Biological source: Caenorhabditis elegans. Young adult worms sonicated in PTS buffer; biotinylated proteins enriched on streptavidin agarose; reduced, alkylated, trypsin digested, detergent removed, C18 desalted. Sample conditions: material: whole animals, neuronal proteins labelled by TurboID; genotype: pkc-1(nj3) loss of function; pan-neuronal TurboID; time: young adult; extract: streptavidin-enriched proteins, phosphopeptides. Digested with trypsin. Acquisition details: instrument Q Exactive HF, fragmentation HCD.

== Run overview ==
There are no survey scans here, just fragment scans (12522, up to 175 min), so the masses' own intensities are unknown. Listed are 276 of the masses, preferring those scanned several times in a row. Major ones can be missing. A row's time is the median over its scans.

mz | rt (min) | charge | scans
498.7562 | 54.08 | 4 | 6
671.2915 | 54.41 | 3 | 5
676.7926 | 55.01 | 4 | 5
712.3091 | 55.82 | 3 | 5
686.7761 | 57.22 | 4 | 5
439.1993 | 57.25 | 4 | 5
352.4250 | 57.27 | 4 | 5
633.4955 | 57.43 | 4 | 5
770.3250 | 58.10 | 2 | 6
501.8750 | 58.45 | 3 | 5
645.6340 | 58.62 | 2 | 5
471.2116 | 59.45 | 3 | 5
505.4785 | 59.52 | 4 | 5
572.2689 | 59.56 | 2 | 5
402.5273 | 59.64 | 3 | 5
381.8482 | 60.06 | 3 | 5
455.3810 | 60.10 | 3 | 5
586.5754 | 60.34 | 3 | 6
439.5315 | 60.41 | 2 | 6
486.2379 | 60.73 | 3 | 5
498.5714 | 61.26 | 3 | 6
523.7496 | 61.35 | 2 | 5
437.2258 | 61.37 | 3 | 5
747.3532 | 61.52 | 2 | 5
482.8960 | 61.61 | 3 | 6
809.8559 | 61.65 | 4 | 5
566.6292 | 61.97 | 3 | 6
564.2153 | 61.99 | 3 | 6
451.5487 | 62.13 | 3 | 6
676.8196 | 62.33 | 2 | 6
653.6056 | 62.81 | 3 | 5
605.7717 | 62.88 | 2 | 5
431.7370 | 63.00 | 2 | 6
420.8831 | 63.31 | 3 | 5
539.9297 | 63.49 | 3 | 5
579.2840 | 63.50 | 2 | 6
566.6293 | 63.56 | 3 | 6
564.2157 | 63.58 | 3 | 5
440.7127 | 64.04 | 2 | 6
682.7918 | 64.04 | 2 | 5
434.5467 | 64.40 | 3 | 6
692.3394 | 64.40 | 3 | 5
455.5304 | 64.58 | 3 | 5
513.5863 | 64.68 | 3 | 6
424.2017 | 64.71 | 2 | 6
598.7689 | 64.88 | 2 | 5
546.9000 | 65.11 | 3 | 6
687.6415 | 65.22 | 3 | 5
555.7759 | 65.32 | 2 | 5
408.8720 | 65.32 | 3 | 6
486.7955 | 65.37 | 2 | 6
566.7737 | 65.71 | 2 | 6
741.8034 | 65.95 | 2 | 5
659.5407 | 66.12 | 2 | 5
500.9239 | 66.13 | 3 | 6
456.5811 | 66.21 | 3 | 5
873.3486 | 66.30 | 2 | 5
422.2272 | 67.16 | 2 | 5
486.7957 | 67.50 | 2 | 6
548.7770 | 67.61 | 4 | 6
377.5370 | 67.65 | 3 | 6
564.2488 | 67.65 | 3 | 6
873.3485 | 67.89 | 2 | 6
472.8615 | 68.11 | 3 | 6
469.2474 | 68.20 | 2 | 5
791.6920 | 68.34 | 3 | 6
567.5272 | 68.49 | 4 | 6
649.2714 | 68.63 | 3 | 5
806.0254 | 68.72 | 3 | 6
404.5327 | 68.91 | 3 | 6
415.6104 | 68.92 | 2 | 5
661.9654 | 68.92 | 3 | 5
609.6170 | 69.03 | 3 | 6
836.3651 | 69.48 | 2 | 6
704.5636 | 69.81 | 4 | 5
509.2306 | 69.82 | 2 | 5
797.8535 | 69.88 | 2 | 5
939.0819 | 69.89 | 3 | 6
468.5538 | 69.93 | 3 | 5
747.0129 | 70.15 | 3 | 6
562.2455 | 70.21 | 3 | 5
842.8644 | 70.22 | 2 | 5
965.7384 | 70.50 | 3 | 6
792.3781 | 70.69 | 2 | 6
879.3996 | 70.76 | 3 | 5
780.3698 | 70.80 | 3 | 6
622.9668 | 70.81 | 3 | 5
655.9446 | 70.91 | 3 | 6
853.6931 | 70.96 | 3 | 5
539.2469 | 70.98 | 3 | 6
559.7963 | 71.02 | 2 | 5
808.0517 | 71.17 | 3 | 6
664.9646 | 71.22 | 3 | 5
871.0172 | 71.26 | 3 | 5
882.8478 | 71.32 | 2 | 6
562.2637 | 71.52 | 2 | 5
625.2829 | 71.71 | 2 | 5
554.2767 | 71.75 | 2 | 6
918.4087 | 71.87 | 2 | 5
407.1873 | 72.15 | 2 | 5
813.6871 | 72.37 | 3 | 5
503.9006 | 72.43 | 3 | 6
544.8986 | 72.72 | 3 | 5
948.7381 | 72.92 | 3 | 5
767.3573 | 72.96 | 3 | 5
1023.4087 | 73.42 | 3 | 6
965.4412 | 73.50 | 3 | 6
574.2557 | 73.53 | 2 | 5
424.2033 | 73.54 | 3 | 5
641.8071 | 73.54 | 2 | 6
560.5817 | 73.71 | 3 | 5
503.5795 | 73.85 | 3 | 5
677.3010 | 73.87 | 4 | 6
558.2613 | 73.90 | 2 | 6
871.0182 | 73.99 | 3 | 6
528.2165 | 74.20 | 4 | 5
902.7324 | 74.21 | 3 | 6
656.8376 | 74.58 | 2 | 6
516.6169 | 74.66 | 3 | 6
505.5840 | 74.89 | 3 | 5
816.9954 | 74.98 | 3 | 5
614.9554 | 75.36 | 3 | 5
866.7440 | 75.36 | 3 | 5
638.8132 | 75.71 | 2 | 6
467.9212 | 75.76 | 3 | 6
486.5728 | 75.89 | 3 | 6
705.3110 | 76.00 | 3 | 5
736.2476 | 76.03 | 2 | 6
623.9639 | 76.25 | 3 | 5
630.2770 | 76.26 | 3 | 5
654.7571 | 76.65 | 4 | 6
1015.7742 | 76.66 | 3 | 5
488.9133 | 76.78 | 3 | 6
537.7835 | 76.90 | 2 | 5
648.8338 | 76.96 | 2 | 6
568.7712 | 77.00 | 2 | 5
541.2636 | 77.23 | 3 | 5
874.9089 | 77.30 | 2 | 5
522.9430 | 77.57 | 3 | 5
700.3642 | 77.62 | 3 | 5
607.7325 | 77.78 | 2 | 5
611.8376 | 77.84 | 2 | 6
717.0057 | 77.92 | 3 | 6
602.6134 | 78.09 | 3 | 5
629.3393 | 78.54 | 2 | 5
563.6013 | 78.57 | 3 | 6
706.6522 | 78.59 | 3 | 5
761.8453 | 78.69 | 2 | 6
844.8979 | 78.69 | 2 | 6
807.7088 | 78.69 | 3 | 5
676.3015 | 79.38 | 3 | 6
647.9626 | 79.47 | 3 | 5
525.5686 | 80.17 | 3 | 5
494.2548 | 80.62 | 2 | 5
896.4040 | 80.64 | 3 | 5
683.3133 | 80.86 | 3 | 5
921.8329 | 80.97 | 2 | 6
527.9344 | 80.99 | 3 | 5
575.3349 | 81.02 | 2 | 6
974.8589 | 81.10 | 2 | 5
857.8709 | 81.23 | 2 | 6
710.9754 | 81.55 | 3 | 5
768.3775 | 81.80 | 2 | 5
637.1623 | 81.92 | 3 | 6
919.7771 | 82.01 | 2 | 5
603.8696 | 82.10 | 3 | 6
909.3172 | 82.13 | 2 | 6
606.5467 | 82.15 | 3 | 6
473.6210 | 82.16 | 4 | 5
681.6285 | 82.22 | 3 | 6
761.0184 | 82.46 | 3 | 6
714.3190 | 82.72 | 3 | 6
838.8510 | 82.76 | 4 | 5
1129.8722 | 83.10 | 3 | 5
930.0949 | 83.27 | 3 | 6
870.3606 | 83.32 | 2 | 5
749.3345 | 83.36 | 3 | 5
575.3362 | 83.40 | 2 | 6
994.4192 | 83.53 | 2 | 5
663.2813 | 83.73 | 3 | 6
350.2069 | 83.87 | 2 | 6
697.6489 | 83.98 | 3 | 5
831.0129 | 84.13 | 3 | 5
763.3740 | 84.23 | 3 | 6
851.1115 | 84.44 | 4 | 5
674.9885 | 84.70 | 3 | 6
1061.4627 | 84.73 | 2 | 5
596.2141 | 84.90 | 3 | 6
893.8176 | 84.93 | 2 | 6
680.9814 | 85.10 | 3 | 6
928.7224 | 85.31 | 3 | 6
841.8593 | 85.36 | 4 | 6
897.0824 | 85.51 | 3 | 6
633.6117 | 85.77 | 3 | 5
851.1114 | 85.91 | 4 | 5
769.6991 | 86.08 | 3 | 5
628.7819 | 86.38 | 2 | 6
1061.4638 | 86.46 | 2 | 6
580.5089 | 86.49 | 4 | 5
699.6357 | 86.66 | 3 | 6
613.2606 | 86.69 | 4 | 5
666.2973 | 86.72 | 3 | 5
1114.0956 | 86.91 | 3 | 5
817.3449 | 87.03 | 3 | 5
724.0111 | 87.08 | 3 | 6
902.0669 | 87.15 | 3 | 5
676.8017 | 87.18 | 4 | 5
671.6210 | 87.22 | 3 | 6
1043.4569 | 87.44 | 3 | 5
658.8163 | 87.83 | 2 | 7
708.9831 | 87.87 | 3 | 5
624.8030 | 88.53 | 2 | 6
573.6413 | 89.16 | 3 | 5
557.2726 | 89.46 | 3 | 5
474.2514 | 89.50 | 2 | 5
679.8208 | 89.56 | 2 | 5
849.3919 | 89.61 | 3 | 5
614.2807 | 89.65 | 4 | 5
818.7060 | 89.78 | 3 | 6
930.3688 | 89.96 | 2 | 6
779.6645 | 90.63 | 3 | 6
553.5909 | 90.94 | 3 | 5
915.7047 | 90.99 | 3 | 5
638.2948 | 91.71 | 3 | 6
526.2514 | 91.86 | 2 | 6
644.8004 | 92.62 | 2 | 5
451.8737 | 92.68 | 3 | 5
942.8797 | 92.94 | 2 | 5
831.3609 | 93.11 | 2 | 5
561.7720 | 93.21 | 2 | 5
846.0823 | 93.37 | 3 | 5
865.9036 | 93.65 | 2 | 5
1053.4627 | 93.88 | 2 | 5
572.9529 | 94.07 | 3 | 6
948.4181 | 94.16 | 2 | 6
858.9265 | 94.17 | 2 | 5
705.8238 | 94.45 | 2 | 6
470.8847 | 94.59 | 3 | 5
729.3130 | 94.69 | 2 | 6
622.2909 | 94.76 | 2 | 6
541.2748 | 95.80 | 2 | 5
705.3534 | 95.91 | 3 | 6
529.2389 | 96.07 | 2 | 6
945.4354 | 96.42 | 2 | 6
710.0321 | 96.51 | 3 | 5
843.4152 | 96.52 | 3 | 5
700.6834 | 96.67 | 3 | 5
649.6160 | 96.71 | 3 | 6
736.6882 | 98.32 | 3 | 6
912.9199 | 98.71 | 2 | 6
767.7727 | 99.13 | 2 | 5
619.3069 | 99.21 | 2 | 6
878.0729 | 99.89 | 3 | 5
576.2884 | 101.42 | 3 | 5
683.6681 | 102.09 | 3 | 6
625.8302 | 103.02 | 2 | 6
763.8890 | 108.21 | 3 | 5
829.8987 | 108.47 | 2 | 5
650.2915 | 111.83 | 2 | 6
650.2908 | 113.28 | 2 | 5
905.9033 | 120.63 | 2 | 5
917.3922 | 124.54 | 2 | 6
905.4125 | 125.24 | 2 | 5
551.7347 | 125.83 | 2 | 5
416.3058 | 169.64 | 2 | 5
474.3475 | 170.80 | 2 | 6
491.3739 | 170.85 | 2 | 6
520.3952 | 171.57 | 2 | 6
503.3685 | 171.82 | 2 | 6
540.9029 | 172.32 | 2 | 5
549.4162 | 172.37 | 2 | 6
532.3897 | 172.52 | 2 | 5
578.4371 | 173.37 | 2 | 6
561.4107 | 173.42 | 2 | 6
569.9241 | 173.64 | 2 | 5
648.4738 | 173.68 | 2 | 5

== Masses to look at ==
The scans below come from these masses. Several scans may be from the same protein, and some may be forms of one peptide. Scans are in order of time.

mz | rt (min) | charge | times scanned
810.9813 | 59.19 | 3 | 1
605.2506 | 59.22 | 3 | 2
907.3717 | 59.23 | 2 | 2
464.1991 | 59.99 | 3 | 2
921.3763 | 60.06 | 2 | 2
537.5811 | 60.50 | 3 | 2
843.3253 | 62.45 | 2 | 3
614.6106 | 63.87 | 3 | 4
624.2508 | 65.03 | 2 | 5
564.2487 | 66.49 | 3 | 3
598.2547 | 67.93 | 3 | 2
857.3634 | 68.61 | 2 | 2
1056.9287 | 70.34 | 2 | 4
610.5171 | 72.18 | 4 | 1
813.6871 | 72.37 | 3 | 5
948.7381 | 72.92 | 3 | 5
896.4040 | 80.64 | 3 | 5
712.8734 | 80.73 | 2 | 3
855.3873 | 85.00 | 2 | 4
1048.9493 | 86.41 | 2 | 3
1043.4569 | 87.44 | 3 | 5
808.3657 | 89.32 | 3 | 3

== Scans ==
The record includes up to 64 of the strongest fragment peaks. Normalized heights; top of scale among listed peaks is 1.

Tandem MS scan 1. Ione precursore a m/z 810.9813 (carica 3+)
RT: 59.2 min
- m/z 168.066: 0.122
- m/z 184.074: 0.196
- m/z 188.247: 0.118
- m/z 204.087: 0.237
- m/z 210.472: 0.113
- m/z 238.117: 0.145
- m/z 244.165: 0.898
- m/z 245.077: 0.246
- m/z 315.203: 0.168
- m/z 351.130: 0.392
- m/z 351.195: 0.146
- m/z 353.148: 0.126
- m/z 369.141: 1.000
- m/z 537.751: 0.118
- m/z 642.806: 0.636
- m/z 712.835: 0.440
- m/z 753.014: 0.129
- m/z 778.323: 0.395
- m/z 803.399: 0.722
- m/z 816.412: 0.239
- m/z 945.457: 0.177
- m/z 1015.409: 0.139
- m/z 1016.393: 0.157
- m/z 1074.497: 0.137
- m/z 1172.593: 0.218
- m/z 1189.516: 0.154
Marked peaks: y2 +PK (244.165) | y3 +A (315.203) | y6 2+ +EKE (351.195) | y7 +D (816.412) | y8 +E (945.457) | y9 +E (1074.497) | y9 2+ (537.751) | y10 +D (1189.516) | parent-H3PO4 3+ (778.323)
Candidate sequences:
  RAETS(+79.97)DEEDEDEEDEKEAPK: 0.60
  RAET(+79.97)SDEEDEDEEDEKEAPK: 0.30
Same sequence; the site is what is uncertain.

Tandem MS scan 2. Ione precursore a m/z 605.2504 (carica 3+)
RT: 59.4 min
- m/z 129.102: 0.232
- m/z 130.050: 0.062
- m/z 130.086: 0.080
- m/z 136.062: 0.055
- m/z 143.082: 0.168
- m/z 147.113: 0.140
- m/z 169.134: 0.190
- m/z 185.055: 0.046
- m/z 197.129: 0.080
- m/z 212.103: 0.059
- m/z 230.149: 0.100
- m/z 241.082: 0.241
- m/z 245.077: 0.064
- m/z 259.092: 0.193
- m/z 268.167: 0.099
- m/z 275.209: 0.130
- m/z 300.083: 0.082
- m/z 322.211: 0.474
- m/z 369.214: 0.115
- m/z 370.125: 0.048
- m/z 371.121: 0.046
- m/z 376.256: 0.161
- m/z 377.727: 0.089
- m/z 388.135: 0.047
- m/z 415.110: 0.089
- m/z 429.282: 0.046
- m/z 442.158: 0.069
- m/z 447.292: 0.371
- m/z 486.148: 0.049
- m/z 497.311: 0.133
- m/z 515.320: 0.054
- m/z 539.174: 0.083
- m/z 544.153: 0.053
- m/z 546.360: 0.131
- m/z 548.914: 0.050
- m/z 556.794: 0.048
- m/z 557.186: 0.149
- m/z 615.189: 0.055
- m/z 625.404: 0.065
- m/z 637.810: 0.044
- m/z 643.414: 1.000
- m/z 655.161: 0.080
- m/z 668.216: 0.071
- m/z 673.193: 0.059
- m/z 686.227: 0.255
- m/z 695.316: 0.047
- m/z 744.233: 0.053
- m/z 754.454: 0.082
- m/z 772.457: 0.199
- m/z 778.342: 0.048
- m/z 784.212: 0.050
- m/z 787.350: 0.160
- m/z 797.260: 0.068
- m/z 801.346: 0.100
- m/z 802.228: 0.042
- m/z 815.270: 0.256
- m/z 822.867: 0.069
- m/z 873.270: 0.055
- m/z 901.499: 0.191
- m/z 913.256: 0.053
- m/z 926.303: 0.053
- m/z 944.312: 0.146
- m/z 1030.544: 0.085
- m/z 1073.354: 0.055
Marked peaks: y1 +K (147.113) | y2 +K (275.209) | y3 +T (376.256) | y4 +A (447.292) | y5 +V (546.360) | y6 +P (643.414) | y6 2+ (322.211) | y7 +E (772.457) | y8 +E (901.499) | y9 +E (1030.544) | y11 2+ +DE (637.810) | b2 +AA (143.082) | b6 (655.161) | y1-H2O (129.102) | y1-NH3 (130.086) | y4-H2O (429.282) | y6-H2O (625.404) | y7-H2O 2+ (377.727) | y14-H3PO4 2+ (787.350) | y15-H3PO4 2+ (822.867) | b3-H3PO4 (212.103) | b5-H3PO4 (442.158) | b6-H3PO4 (557.186) | b7-H3PO4 (686.227) | b8-H3PO4 (815.270) | b9-H3PO4 (944.312) | b10-H3PO4 (1073.354) | int(PV-CO) (169.134) | int(PV) (197.129) | int(TK) (230.149) | int(EE-H2O) (241.082) | int(DE) (245.077) | int(EE) (259.092) | int(PVA) (268.167) | int(PVAT) (369.214) | int(EEE-H2O) (370.125) | int(EEE) (388.135) | int(PVATK) (497.311)
Candidate sequences:
  AAS(+79.97)DDDEEEEPVATKK: 0.99

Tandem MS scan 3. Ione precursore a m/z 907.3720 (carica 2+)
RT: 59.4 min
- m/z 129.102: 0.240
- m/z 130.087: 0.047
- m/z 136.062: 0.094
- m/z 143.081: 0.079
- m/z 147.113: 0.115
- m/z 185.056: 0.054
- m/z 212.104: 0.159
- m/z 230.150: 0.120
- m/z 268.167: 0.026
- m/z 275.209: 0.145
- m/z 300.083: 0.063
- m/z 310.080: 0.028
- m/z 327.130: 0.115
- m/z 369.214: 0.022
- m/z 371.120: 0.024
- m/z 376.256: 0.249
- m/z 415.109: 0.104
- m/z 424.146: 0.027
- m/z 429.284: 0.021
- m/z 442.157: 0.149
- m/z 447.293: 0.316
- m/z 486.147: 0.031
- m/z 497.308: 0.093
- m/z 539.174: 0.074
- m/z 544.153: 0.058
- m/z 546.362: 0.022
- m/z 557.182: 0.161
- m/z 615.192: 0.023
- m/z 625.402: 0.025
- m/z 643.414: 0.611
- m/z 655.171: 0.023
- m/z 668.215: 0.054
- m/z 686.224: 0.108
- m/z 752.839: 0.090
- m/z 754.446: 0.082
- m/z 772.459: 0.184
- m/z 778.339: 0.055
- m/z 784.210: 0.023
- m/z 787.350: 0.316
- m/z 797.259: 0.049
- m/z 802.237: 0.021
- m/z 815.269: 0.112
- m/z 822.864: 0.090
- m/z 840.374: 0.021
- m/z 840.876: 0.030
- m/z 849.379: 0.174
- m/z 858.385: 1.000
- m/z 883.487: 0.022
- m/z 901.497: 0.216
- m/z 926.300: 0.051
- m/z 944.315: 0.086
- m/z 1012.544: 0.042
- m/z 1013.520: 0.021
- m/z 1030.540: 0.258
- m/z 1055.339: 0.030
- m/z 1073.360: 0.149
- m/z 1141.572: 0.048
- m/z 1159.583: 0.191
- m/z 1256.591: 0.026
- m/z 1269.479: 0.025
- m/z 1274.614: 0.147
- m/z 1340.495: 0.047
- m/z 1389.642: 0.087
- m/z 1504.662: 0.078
Same neutral mass as scan 2, at another charge and at about the same time. Shared peaks include scan 2's y2, y3, y4, y5, y6, y7, y8 and y9.
Marked peaks: y1 +K (147.113) | y2 +K (275.209) | y3 +T (376.256) | y4 +A (447.293) | y5 +V (546.362) | y6 +P (643.414) | y7 +E (772.459) | y8 +E (901.497) | y9 +E (1030.540) | y10 +E (1159.583) | y11 +D (1274.614) | y12 +D (1389.642) | y13 +D (1504.662) | y13 2+ (752.839) | b2 +AA (143.081) | b3 +S(+79.97) (310.080) | b7 (784.210) | y1-H2O (129.102) | y1-NH3 (130.087) | y4-H2O (429.284) | y6-H2O (625.402) | y7-H2O (754.446) | y8-H2O (883.487) | y9-H2O (1012.544) | y9-NH3 (1013.520) | y10-H2O (1141.572) | y11-H2O (1256.591) | y14-H3PO4 2+ (787.350) | y15-H3PO4 2+ (822.864) | b3-H3PO4 (212.104) | b4-H3PO4 (327.130) | b5-H3PO4 (442.157) | b6-H3PO4 (557.182) | b7-H3PO4 (686.224) | b8-H3PO4 (815.269) | b9-H3PO4 (944.315) | b10-H3PO4 (1073.360) | b12-H3PO4 (1269.479) | parent-H3PO4 2+ (858.385) | int(TK) (230.150) | int(PVA) (268.167) | int(PVAT) (369.214) | int(PVATK) (497.308)
Candidate sequences:
  AAS(+79.97)DDDEEEEPVATKK: 0.99

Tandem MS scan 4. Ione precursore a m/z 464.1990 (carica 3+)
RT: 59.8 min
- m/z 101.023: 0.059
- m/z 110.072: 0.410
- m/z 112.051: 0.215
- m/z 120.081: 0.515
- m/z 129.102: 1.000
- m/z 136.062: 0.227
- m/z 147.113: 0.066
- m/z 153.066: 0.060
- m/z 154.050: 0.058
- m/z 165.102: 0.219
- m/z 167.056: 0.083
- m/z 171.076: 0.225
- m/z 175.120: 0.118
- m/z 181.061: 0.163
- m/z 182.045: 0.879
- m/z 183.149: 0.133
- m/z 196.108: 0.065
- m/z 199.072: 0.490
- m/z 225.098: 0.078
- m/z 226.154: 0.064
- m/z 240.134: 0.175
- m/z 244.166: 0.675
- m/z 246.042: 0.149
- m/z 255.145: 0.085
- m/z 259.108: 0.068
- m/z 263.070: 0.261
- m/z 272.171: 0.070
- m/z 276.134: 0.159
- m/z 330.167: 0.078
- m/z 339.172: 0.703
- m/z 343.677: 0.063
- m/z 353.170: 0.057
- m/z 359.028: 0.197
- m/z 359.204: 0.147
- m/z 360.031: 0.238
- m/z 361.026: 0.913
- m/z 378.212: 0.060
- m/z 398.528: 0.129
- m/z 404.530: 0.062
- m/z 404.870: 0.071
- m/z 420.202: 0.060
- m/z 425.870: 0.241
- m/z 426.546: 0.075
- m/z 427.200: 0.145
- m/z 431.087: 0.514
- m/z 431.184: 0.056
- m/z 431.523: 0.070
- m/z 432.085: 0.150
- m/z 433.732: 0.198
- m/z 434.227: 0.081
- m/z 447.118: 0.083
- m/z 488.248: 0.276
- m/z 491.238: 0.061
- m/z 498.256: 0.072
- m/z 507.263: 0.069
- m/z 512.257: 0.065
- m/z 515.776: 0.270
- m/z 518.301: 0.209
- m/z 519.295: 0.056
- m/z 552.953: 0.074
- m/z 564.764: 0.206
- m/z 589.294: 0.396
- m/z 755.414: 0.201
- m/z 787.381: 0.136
Marked peaks: y1 +K (147.113) | y2 +P (244.166) | y7 2+ (427.200) | y9 2+ +FQ (564.764) | b2 +DM(+15.99) (263.070) | y1-H2O (129.102) | y2-H2O (226.154) | y7-H3PO4 (755.414) | y7-H3PO4 2+ (378.212) | y9-H3PO4 2+ (515.776) | y10-H3PO4 2+ (589.294) | b2-CH4SO (199.072) | imm(F) (120.081)
Candidate sequences:
  DM(+15.99)FQTANRS(+79.97)PK: 0.85
  DM(+15.99)FQT(+79.97)ANRSPK: 0.10
Same sequence; the site is what is uncertain.

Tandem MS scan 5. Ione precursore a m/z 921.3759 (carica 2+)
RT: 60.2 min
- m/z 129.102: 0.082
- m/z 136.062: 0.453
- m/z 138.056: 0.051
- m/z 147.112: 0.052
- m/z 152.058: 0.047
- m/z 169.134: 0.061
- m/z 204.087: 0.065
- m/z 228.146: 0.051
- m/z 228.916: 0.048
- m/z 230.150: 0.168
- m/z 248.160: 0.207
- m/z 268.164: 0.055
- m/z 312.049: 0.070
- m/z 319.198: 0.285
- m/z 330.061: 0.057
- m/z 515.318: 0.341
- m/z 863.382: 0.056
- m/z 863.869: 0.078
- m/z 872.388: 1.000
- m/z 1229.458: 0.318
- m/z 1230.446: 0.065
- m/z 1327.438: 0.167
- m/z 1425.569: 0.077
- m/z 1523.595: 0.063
Marked peaks: y1 +K (147.112) | y2 +T (248.160) | y3 +A (319.198) | y5 +PV (515.318) | b2 +RA (228.146) | b11 (1327.438) | y1-H2O (129.102) | y2-H2O (230.150) | b11-H3PO4 (1229.458) | b13-H3PO4 (1425.569) | parent-H3PO4 2+ (872.388) | int(PVA) (268.164)
Candidate sequences:
  RAAS(+79.97)DDDEEEEPVATK: 0.90

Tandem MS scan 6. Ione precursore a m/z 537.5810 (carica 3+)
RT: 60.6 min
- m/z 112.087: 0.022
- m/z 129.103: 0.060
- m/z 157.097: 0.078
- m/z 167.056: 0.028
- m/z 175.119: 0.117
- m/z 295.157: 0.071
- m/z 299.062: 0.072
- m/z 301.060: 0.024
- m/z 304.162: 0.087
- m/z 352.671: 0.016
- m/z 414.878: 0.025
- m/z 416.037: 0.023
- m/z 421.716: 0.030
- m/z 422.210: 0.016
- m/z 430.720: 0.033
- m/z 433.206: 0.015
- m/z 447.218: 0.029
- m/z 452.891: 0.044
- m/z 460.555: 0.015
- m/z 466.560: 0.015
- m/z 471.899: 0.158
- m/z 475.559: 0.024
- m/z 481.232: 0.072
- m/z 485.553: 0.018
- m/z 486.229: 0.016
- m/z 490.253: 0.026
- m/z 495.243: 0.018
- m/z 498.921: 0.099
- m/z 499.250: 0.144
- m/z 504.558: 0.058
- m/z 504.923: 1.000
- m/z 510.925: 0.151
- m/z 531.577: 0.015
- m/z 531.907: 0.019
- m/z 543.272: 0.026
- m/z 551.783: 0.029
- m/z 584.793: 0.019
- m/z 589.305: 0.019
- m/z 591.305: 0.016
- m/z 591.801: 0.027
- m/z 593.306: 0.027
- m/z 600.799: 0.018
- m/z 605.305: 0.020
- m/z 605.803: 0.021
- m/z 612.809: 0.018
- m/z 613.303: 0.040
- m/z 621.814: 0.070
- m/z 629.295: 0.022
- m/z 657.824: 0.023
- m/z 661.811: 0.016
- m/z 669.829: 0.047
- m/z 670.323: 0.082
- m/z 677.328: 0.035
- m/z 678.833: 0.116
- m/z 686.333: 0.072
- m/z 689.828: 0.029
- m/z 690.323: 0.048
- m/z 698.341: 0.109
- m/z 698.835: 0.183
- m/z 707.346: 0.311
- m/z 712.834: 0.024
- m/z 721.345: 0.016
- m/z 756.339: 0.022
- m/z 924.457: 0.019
Marked peaks: y1 +R (175.119) | y2 +E (304.162) | y3 +E (433.206) | y4 +R (589.305) | y4 2+ (295.157) | y5 2+ +D (352.671) | y6 2+ +R (430.720) | y7 2+ +E (495.243) | y8 2+ +L (551.783) | y11 3+ +NGT(+79.97) (485.553) | y12 2+ +G (756.339) | y12 3+ (504.558) | b2 +VG (157.097) | y6-H2O 2+ (421.716) | y6-NH3 2+ (422.210) | y8-NH3 2+ (543.272) | y9-H3PO4 2+ (593.306) | y10-H3PO4 2+ (621.814) | y11-H3PO4 2+ (678.833) | y12-H3PO4 2+ (707.346) | b9-H3PO4 (924.457) | b11-H3PO4 2+ (605.305) | b12-H3PO4 2+ (669.829) | a2 (129.103) | parent-H3PO4 3+ (504.923) | parent-H2O 3+ (531.577) | parent-NH3 3+ (531.907) | imm(R-NH3) (112.087) | b11-H3PO4 2+ isotope (605.803)
Candidate sequences:
  VGNGT(+79.97)LERDREER: 0.99

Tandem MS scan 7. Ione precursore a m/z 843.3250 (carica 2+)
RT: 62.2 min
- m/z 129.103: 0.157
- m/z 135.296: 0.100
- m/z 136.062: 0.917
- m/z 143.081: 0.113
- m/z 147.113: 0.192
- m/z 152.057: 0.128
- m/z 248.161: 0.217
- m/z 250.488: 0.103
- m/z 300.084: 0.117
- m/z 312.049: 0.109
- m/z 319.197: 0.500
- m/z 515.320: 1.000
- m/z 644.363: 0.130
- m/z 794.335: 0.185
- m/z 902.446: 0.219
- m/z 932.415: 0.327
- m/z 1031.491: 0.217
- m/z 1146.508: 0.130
Against scan 2, the neutral mass is about 128.09 Da lighter. The peaks in common include that scan's b2 and y1. Shifted by that mass: that scan's y3 to 248.161 (y2 here), y4 to 319.197 (y3 here), y6 to 515.320 (y5 here), y7 to 644.363 (y6 here), y9 to 902.446 (y8 here).
Marked peaks: y1 +K (147.113) | y2 +T (248.161) | y3 +A (319.197) | y5 +PV (515.320) | y6 +E (644.363) | y8 +EE (902.446) | y9 +E (1031.491) | y10 +D (1146.508) | b2 +AA (143.081) | y1-H2O (129.103) | parent-H3PO4 2+ (794.335)
Candidate sequences:
  AAS(+79.97)DDDEEEEPVATK: 0.99

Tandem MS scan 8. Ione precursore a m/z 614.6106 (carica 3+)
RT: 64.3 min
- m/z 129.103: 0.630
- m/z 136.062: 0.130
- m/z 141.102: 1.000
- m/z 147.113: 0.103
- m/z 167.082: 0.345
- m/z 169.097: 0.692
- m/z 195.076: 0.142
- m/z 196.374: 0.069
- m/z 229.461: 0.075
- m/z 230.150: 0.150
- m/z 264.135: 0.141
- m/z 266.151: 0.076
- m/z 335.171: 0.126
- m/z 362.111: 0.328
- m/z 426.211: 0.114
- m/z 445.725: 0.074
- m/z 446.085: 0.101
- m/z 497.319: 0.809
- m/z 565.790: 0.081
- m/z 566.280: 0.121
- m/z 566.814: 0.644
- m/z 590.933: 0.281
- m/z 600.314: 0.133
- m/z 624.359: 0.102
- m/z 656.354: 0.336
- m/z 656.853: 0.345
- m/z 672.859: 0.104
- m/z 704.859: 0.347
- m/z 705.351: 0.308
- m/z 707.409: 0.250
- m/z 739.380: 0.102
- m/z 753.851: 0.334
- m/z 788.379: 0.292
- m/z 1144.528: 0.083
Marked peaks: y1 +K (147.113) | y4 +PPR (497.319) | y9 (1144.528) | y12 2+ +PPA (705.351) | y15 3+ +PPS(+79.97) (590.933) | b2 +AP (169.097) | b3 +P (266.151) | y1-H2O (129.103) | y12-H3PO4 2+ (656.354) | y14-H3PO4 2+ (788.379) | b4-H3PO4 (335.171) | b7-H3PO4 (600.314) | a2 (141.102) | int(PPS(+79.97)) (362.111) | y12-H3PO4 2+ isotope (656.853)
Candidate sequences:
  APPS(+79.97)PPAPVM(+15.99)HS(+79.97)PPRK: 0.90

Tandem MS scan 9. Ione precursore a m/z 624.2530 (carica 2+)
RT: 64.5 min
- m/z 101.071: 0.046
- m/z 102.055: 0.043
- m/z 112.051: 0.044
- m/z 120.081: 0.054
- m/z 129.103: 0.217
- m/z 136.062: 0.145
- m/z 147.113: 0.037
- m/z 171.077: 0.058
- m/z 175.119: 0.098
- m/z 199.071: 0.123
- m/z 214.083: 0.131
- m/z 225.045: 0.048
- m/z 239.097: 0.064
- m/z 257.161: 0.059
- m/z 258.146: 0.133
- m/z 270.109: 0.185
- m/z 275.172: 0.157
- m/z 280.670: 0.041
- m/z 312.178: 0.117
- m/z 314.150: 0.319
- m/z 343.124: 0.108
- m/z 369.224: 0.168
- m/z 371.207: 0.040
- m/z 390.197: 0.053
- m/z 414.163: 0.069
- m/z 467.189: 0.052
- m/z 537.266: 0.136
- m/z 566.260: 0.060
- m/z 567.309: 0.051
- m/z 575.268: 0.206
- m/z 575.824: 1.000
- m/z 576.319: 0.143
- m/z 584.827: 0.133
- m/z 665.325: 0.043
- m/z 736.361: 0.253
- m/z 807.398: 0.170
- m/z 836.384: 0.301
Marked peaks: y1 +K (147.113) | y2 +Q (275.172) | y3 +D (390.197) | y4 +F (537.266) | y5 +Q (665.325) | y6 +A (736.361) | y7 +A (807.398) | y1-H2O (129.103) | y2-H2O (257.161) | y2-NH3 (258.146) | b3-H3PO4 (214.083) | b4-H3PO4 (343.124) | b5-H3PO4 (414.163) | imm(Q) (101.071) | imm(E) (102.055) | imm(F) (120.081)
Candidate sequences:
  SGS(+79.97)EAAQFDQK: 0.75
  S(+79.97)GSEAAQFDQK: 0.25
Same sequence; the site is what is uncertain.

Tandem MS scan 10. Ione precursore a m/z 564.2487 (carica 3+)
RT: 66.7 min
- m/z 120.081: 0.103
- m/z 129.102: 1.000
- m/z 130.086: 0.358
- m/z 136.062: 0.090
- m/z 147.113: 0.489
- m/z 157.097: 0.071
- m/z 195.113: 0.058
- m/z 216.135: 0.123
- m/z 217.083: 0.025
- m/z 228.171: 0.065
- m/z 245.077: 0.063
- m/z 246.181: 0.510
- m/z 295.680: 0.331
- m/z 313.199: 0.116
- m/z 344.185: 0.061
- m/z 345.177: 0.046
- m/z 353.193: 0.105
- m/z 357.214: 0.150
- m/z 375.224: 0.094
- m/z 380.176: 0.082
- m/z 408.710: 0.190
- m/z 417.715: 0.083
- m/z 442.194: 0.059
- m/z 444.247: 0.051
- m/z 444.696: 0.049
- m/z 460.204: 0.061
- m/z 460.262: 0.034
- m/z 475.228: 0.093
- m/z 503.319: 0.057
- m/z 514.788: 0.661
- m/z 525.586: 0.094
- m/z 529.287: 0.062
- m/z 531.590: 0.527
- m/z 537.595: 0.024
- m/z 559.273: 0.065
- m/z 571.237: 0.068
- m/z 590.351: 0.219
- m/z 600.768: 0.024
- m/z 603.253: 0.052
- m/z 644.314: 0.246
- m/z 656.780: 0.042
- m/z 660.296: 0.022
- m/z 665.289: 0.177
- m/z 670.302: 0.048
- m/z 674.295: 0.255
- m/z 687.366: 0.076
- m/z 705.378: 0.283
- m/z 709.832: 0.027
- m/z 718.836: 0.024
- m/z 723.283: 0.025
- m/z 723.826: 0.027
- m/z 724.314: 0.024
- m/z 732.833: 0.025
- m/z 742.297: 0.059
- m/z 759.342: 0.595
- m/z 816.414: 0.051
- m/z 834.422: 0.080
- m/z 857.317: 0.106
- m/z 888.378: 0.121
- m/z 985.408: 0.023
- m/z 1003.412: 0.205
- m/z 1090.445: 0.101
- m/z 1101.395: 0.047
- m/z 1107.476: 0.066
Marked peaks: y1 +K (147.113) | y2 +V (246.181) | y3 +E (375.224) | y4 +K (503.319) | y5 +S (590.351) | y5 2+ (295.680) | y6 +D (705.378) | y6 2+ (353.193) | y7 +E (834.422) | y7 2+ (417.715) | y8 2+ +D (475.228) | b2 +GV (157.097) | b3 +R (313.199) | b6 +FS(+79.97)D (742.297) | b7 +D (857.317) | b9 +ED (1101.395) | b12 2+ +SKE (723.283) | y1-NH3 (130.086) | y2-H2O (228.171) | y3-H2O (357.214) | y6-H2O (687.366) | y6-H2O 2+ (344.185) | y7-H2O (816.414) | y7-H2O 2+ (408.710) | y12-H3PO4 2+ (718.836) | b5-H3PO4 (529.287) | b6-H3PO4 (644.314) | b7-H3PO4 (759.342) | b7-H3PO4 2+ (380.176) | b8-H3PO4 (888.378) | b8-H3PO4 2+ (444.696) | b9-H3PO4 (1003.412) | b10-H3PO4 (1090.445) | b12-H3PO4 2+ (674.295) | b13-H3PO4 2+ (723.826) | a2 (129.102) | parent-H3PO4 3+ (531.590) | int(SK) (216.135) | int(DE-CO) (217.083) | int(DE) (245.077) | int(SKE) (345.177) | int(SKEV) (444.247) | int(EDSK) (460.204) | imm(F) (120.081)
Candidate sequences:
  GVRFS(+79.97)DDEDSKEVK: 0.99

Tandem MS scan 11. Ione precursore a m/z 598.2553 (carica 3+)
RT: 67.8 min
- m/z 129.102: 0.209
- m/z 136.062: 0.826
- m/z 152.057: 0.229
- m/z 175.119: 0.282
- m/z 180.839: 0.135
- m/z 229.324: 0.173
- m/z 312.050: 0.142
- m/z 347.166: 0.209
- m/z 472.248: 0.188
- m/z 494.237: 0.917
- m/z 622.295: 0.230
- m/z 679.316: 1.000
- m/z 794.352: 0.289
Marked peaks: y1 +R (175.119) | y3 +GD (347.166) | y4 +F (494.237) | y6 +GA (622.295) | y7 +G (679.316) | y8 +D (794.352) | b4 (472.248)
Candidate sequences:
  ISRDS(+79.97)TTGTDGGAFGDR: 0.35
  ISRDSTT(+79.97)GTDGGAFGDR: 0.20
  ISRDST(+79.97)TGTDGGAFGDR: 0.20
  IS(+79.97)RDSTTGTDGGAFGDR: 0.10
Same sequence; the site is what is uncertain.

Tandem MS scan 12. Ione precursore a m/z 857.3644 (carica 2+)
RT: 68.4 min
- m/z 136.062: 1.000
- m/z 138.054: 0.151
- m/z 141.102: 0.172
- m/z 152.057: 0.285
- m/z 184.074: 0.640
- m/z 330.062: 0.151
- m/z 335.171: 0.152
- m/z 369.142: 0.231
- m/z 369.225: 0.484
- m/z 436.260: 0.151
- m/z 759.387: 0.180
Marked peaks: y3 +PPR (369.225) | b4-H3PO4 (335.171) | a2 (141.102)
Candidate sequences:
  APPS(+79.97)PPAPVM(+15.99)HS(+79.97)PPR: 0.60

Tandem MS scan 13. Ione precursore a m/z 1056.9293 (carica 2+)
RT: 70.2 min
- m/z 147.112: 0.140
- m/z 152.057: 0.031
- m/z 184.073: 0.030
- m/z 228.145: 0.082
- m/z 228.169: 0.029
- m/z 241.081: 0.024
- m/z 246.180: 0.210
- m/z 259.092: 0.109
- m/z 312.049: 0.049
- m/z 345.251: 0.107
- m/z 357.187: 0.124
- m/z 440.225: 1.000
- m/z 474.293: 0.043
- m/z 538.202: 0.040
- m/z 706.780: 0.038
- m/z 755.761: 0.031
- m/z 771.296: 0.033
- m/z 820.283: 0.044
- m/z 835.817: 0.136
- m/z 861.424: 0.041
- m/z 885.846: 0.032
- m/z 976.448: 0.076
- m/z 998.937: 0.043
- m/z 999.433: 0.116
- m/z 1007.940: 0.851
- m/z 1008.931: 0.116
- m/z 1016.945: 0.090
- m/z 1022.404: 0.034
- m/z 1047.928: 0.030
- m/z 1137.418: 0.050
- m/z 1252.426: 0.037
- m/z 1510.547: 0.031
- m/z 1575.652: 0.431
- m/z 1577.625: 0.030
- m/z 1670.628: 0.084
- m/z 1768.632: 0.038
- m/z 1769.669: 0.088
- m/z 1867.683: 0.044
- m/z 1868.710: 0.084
Marked peaks: y1 +K (147.112) | y2 +V (246.180) | y3 +V (345.251) | y4 +E (474.293) | y7 +EEE (861.424) | y8 +D (976.448) | y13 (1575.652) | b2 +RA (228.145) | b3 +E (357.187) | b4 +T(+79.97) (538.202) | b9 (1137.418) | b10 +D (1252.426) | b12 +EE (1510.547) | b12 2+ (755.761) | b13 2+ +E (820.283) | b14 +E (1768.632) | b15 +V (1867.683) | y2-H2O (228.169) | y15-NH3 (1868.710) | b4-H3PO4 (440.225) | b12-H3PO4 2+ (706.780) | b13-H3PO4 2+ (771.296) | b14-H3PO4 (1670.628) | b14-H3PO4 2+ (835.817) | b15-H3PO4 (1769.669) | parent-H3PO4 2+ (1007.940) | parent-H2O 2+ (1047.928) | int(EE-H2O) (241.081) | int(EE) (259.092)
Candidate sequences:
  RAET(+79.97)PEEEDDEEEEVVK: 0.99

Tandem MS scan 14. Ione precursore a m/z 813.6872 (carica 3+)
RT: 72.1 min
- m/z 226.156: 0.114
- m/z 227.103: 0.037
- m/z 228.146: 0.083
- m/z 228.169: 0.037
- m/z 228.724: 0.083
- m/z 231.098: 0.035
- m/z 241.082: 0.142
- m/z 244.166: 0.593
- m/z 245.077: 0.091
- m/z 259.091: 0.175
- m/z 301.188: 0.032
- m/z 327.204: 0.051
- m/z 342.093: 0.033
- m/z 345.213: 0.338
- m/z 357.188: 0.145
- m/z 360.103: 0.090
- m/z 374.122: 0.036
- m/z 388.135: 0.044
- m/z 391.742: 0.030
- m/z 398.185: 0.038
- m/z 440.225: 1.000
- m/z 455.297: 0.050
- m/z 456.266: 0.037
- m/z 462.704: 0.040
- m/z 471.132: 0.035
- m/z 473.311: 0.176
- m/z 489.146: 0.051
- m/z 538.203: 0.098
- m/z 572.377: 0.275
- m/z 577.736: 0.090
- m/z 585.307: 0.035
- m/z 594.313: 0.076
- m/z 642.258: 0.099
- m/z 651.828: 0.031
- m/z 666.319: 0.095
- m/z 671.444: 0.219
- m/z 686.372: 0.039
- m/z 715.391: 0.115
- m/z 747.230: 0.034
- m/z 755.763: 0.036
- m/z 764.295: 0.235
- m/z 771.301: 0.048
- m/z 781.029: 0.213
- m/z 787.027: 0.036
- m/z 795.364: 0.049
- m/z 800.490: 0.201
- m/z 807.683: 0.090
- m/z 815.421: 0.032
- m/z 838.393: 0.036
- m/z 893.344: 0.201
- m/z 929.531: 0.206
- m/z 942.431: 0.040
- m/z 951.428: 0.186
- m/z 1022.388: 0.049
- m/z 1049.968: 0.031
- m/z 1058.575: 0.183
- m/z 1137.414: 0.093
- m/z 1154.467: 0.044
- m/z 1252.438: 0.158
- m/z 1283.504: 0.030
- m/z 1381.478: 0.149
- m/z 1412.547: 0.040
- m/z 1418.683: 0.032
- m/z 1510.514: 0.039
Against scan 13, this peptide measures about 326.20 Da heavier. Recurring here: that scan's b2, b3, b4, b9, b10, b12 and b12 2+. Moved by the same mass: scan 13's y1 to 473.311 (y4 here), y2 to 572.377 (y5 here), y3 to 671.444 (y6 here), y4 to 800.490 (y7 here).
Marked peaks: y2 +PK (244.166) | y3 +T (345.213) | y4 +K (473.311) | y5 +V (572.377) | y6 +V (671.444) | y7 +E (800.490) | y8 +E (929.531) | y9 +E (1058.575) | y10 2+ +E (594.313) | y11 2+ +D (651.828) | y16 2+ (951.428) | b2 +RA (228.146) | b3 +E (357.188) | b4 +T(+79.97) (538.203) | b6 +PE (764.295) | b7 +E (893.344) | b8 +E (1022.388) | b9 +D (1137.414) | b10 +D (1252.438) | b11 +E (1381.478) | b12 +E (1510.514) | b12 2+ (755.763) | y2-H2O (226.156) | y3-H2O (327.204) | y4-H2O (455.297) | y7-H2O 2+ (391.742) | y8-H2O 2+ (456.266) | y10-H2O 2+ (585.307) | y16-H2O 2+ (942.431) | b4-H3PO4 (440.225) | b6-H3PO4 (666.319) | b7-H3PO4 (795.364) | b7-H3PO4 2+ (398.185) | b8-H3PO4 2+ (462.704) | b10-H3PO4 (1154.467) | b10-H3PO4 2+ (577.736) | b11-H3PO4 (1283.504) | b11-H3PO4 2+ (642.258) | b12-H3PO4 (1412.547) | b13-H3PO4 2+ (771.301) | parent-H3PO4 3+ (781.029) | parent-H2O 3+ (807.683) | int(PE) (227.103) | int(VK) (228.169) | int(EE-CO) (231.098) | int(EE-H2O) (241.082) | int(ED) (245.077) | int(EE) (259.091) | int(EDD-H2O) (342.093) | int(EDD) (360.103) | int(EED) (374.122) | int(EEE) (388.135) | int(EEDD) (489.146)
Candidate sequences:
  RAET(+79.97)PEEEDDEEEEVVKTPK: 0.99

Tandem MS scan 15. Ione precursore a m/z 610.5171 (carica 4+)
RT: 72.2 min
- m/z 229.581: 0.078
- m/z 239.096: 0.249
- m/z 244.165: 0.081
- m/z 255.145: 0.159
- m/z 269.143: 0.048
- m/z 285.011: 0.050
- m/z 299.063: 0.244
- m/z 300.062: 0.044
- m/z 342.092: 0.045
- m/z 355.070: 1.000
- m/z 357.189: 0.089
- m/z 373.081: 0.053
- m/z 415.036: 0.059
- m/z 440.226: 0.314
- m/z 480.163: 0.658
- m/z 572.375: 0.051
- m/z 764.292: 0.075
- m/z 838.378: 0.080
The same neutral mass as scan 14, in a different charge state and at about the same time. The peaks in common include scan 14's b3, b6, y2 and y5.
Marked peaks: y2 +PK (244.165) | y5 +VKT (572.375) | y14 2+ (838.378) | b3 +RAE (357.189) | b6 +T(+79.97)PE (764.292) | b4-H3PO4 (440.226) | b5-H3PO4 2+ (269.143)
Candidate sequences:
  RAET(+79.97)PEEEDDEEEEVVKTPK: 0.90

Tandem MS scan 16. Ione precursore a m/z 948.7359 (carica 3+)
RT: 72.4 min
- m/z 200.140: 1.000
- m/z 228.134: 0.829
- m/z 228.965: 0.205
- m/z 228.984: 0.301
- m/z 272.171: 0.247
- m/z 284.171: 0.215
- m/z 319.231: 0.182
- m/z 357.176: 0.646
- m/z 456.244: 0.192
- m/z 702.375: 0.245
Marked peaks: y2 +HK (284.171) | b2 +NL (228.134) | b3 +E (357.176) | b4 +V (456.244) | a2 (200.140)
Candidate sequences:
  NLEVVDEEQEDGKS(+79.97)ENGS(+79.97)AKIEHK: 0.60

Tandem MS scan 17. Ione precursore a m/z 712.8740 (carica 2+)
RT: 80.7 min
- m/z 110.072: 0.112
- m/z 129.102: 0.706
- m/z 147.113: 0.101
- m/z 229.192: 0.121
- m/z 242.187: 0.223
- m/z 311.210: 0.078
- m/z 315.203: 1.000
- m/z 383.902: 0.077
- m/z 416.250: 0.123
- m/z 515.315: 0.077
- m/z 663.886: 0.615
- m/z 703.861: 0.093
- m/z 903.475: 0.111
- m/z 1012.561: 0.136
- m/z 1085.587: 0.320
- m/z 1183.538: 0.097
Marked peaks: y1 +K (147.113) | y3 +PA (315.203) | y4 +T (416.250) | y5 +V (515.315) | y9 (903.475) | y11 +S(+79.97)I (1183.538) | b2 +KI (242.187) | y1-H2O (129.102) | y11-H3PO4 (1085.587) | b3-H3PO4 (311.210) | b10-H3PO4 (1012.561) | parent-H3PO4 2+ (663.886) | parent-H2O 2+ (703.861)
Candidate sequences:
  KIS(+79.97)ITATDVTPAK: 0.90

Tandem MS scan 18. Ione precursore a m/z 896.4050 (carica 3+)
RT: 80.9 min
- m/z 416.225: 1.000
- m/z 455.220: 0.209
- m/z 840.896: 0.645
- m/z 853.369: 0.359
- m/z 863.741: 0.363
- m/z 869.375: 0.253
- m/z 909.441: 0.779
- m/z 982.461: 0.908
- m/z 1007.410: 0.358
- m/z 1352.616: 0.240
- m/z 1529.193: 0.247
Marked peaks: y4 (416.225) | y9 (1007.410) | y16 2+ (853.369) | b10 (869.375) | b11 +I (982.461) | b15 (1352.616) | b18 2+ +AKE (840.896) | y9-H3PO4 (909.441) | y9-H3PO4 2+ (455.220) | parent-H3PO4 3+ (863.741)
Candidate sequences:
  SSGGGDGTIHIPSADAKEPTPES(+79.97)PGSR: 0.50
  SSGGGDGTIHIPSADAKEPT(+79.97)PESPGSR: 0.05
Same sequence; the site is what is uncertain.

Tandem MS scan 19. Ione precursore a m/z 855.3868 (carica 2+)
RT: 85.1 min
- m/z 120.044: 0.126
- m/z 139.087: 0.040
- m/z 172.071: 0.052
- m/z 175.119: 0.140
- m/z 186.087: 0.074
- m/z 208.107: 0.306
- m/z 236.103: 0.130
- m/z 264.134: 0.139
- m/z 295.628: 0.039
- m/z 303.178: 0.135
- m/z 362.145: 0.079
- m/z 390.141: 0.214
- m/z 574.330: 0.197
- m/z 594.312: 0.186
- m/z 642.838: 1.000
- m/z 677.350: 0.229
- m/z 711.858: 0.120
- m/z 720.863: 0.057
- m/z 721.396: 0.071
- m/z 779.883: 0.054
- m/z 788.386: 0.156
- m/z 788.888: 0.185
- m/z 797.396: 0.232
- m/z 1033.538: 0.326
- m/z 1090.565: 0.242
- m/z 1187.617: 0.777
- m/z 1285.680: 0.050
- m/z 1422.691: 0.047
Marked peaks: y1 +R (175.119) | y2 +Q (303.178) | y5 +GTI (574.330) | y6 +F (721.396) | y9 +PSQ (1033.538) | y10 +G (1090.565) | y11 +P (1187.617) | y11 2+ (594.312) | y12 2+ +P (642.838) | b2 +GN (172.071) | y13-H3PO4 2+ (677.350) | y14-H3PO4 2+ (720.863)
Candidate sequences:
  GNSS(+79.97)PPGPSQFGTIQR: 0.95

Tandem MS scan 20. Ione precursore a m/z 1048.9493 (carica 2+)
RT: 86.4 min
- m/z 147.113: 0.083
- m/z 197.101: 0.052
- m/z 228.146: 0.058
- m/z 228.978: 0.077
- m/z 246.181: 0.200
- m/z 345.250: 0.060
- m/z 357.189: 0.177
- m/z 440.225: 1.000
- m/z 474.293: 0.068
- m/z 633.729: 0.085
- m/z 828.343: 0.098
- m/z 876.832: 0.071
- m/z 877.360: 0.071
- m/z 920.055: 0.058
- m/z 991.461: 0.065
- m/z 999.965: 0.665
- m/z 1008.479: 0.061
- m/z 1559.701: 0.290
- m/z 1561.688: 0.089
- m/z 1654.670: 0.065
Marked peaks: y1 +K (147.113) | y2 +V (246.181) | y3 +V (345.250) | y4 +E (474.293) | y13 (1559.701) | b2 +RA (228.146) | b3 +E (357.189) | b10 2+ (633.729) | b14 2+ (876.832) | b4-H3PO4 (440.225) | b14-H3PO4 (1654.670) | parent-H3PO4 2+ (999.965)
Candidate sequences:
  RAET(+79.97)PEEEDEVEEEVVK: 0.99

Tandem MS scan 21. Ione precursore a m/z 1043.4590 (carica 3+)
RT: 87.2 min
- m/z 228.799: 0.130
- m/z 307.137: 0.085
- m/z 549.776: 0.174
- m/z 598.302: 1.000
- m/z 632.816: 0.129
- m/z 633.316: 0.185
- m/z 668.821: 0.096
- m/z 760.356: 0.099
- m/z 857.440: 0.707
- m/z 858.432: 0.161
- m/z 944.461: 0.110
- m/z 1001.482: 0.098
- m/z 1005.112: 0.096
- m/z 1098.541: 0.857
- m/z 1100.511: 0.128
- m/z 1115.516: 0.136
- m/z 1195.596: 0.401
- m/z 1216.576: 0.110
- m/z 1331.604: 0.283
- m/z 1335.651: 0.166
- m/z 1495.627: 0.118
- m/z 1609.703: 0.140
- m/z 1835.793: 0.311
Marked peaks: y7 (857.440) | y8 +S (944.461) | y9 +G (1001.482) | y10 +P (1098.541) | y10 2+ (549.776) | y11 +P (1195.596) | y11 2+ (598.302) | b11 (1115.516) | b12 +T (1216.576) | b13 +D (1331.604) | y12-H3PO4 2+ (632.816) | y13-H3PO4 (1335.651) | b18-H3PO4 (1835.793) | y12-H3PO4 2+ isotope (633.316)
Candidate sequences:
  KPVESAEESSATDYNSAS(+79.97)PPGSPDEEVLR: 0.80
  KPVESAEESSATDYNS(+79.97)ASPPGSPDEEVLR: 0.10
Same sequence; the site is what is uncertain.

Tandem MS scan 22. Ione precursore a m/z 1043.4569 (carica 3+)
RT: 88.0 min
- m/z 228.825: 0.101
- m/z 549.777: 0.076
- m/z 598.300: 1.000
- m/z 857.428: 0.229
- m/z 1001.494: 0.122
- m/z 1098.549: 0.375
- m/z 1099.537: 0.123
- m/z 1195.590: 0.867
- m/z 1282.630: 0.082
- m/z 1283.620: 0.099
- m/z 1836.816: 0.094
Marked peaks: y7 (857.428) | y9 +GS (1001.494) | y10 +P (1098.549) | y10 2+ (549.777) | y11 +P (1195.590) | y11 2+ (598.300) | y12 +S (1282.630)
Candidate sequences:
  KPVES(+79.97)AEESSATDYNSASPPGSPDEEVLR: 0.15
  KPVESAEES(+79.97)SATDYNSASPPGSPDEEVLR: 0.10
  KPVESAEESS(+79.97)ATDYNSASPPGSPDEEVLR: 0.10
  KPVESAEESSATDYNS(+79.97)ASPPGSPDEEVLR: 0.10
Same sequence; the site is what is uncertain.

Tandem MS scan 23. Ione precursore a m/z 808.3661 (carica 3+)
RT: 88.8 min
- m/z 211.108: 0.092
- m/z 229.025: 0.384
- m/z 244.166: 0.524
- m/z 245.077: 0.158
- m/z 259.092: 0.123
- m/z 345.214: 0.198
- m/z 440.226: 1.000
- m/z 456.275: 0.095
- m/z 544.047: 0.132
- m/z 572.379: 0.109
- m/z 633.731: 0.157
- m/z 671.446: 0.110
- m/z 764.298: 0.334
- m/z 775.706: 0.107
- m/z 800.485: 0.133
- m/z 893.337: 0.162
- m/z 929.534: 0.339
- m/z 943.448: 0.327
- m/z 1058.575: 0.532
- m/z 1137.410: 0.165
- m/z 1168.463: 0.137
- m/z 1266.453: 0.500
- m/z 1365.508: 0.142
Relative to scan 20, the neutral mass is about 326.19 Da heavier. Recurring here: that scan's b10 2+. Moved by the same mass: scan 20's y2 to 572.379 (y5 here), y3 to 671.446 (y6 here), y4 to 800.485 (y7 here).
Marked peaks: y2 +PK (244.166) | y3 +T (345.214) | y5 +VK (572.379) | y6 +V (671.446) | y7 +E (800.485) | y8 +E (929.534) | y9 +E (1058.575) | y16 2+ (943.448) | b6 (764.298) | b7 +E (893.337) | b9 +ED (1137.410) | b10 +E (1266.453) | b10 2+ (633.731) | b11 +V (1365.508) | b4-H3PO4 (440.226) | parent-H3PO4 3+ (775.706) | int(ED) (245.077) | int(EE) (259.092)
Candidate sequences:
  RAET(+79.97)PEEEDEVEEEVVKTPK: 0.99

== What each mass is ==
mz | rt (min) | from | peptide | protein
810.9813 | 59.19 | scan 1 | RAETS(+79.97)DEEDEDEEDEKEAPK (site uncertain) | cec-5
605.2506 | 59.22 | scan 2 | AAS(+79.97)DDDEEEEPVATKK | cec-5
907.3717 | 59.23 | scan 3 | AAS(+79.97)DDDEEEEPVATKK | cec-5
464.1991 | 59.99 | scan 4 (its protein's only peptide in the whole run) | DM(+15.99)FQTANRS(+79.97)PK (site uncertain) | C02B10.4 (rests on one peptide)
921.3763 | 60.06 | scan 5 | RAAS(+79.97)DDDEEEEPVATK | cec-5
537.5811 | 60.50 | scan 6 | VGNGT(+79.97)LERDREER | kcc-2
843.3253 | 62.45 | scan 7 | AAS(+79.97)DDDEEEEPVATK | cec-5
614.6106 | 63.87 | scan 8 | APPS(+79.97)PPAPVM(+15.99)HS(+79.97)PPRK | T27F2.1
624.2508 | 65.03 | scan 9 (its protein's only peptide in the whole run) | SGS(+79.97)EAAQFDQK (site uncertain) | mlc-1 (or a close relative) (rests on one peptide)
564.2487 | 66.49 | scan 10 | GVRFS(+79.97)DDEDSKEVK | kcc-2
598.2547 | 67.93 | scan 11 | ISRDS(+79.97)TTGTDGGAFGDR (site uncertain) | lfi-1
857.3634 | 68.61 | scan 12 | APPS(+79.97)PPAPVM(+15.99)HS(+79.97)PPR (uncertain) | T27F2.1, if the peptide is right
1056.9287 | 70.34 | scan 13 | RAET(+79.97)PEEEDDEEEEVVK | cec-5
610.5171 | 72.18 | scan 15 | RAET(+79.97)PEEEDDEEEEVVKTPK | cec-5
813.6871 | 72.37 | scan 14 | RAET(+79.97)PEEEDDEEEEVVKTPK | cec-5
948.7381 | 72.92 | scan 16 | NLEVVDEEQEDGKS(+79.97)ENGS(+79.97)AKIEHK (uncertain) | kcc-2, if the peptide is right
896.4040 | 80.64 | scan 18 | SSGGGDGTIHIPSADAKEPTPES(+79.97)PGSR (uncertain) | lfi-1, if the peptide is right
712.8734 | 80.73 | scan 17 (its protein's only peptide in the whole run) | KIS(+79.97)ITATDVTPAK | wdr-46 (rests on one peptide)
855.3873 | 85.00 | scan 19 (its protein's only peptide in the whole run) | GNSS(+79.97)PPGPSQFGTIQR | Protein tincar (A0A5E4LWH3) (rests on one peptide)
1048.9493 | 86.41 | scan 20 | RAET(+79.97)PEEEDEVEEEVVK | cec-5
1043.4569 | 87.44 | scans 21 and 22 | KPVESAEESSATDYNSAS(+79.97)PPGSPDEEVLR (site uncertain) | SRP54-type proteins GTP-binding domain-containing protein (G4RYA5)
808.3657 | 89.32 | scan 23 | RAET(+79.97)PEEEDEVEEEVVKTPK | cec-5

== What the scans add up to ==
- Scans 1, 2, 3, 5, 7, 13, 14, 15, 20 and 23: 8 peptides of Chromo domain-containing protein (cec-5, Q19973). These scans cover residues 223-239, 245-264, 271-290 and 303-322 of its 374 residues.
- Scans 6 and 10: 2 peptides of K+/Cl-Cotransporter (kcc-2, H2KZC3). These scans cover residues 1027-1053 of its 1129 residues. Scan 16 may belong here too.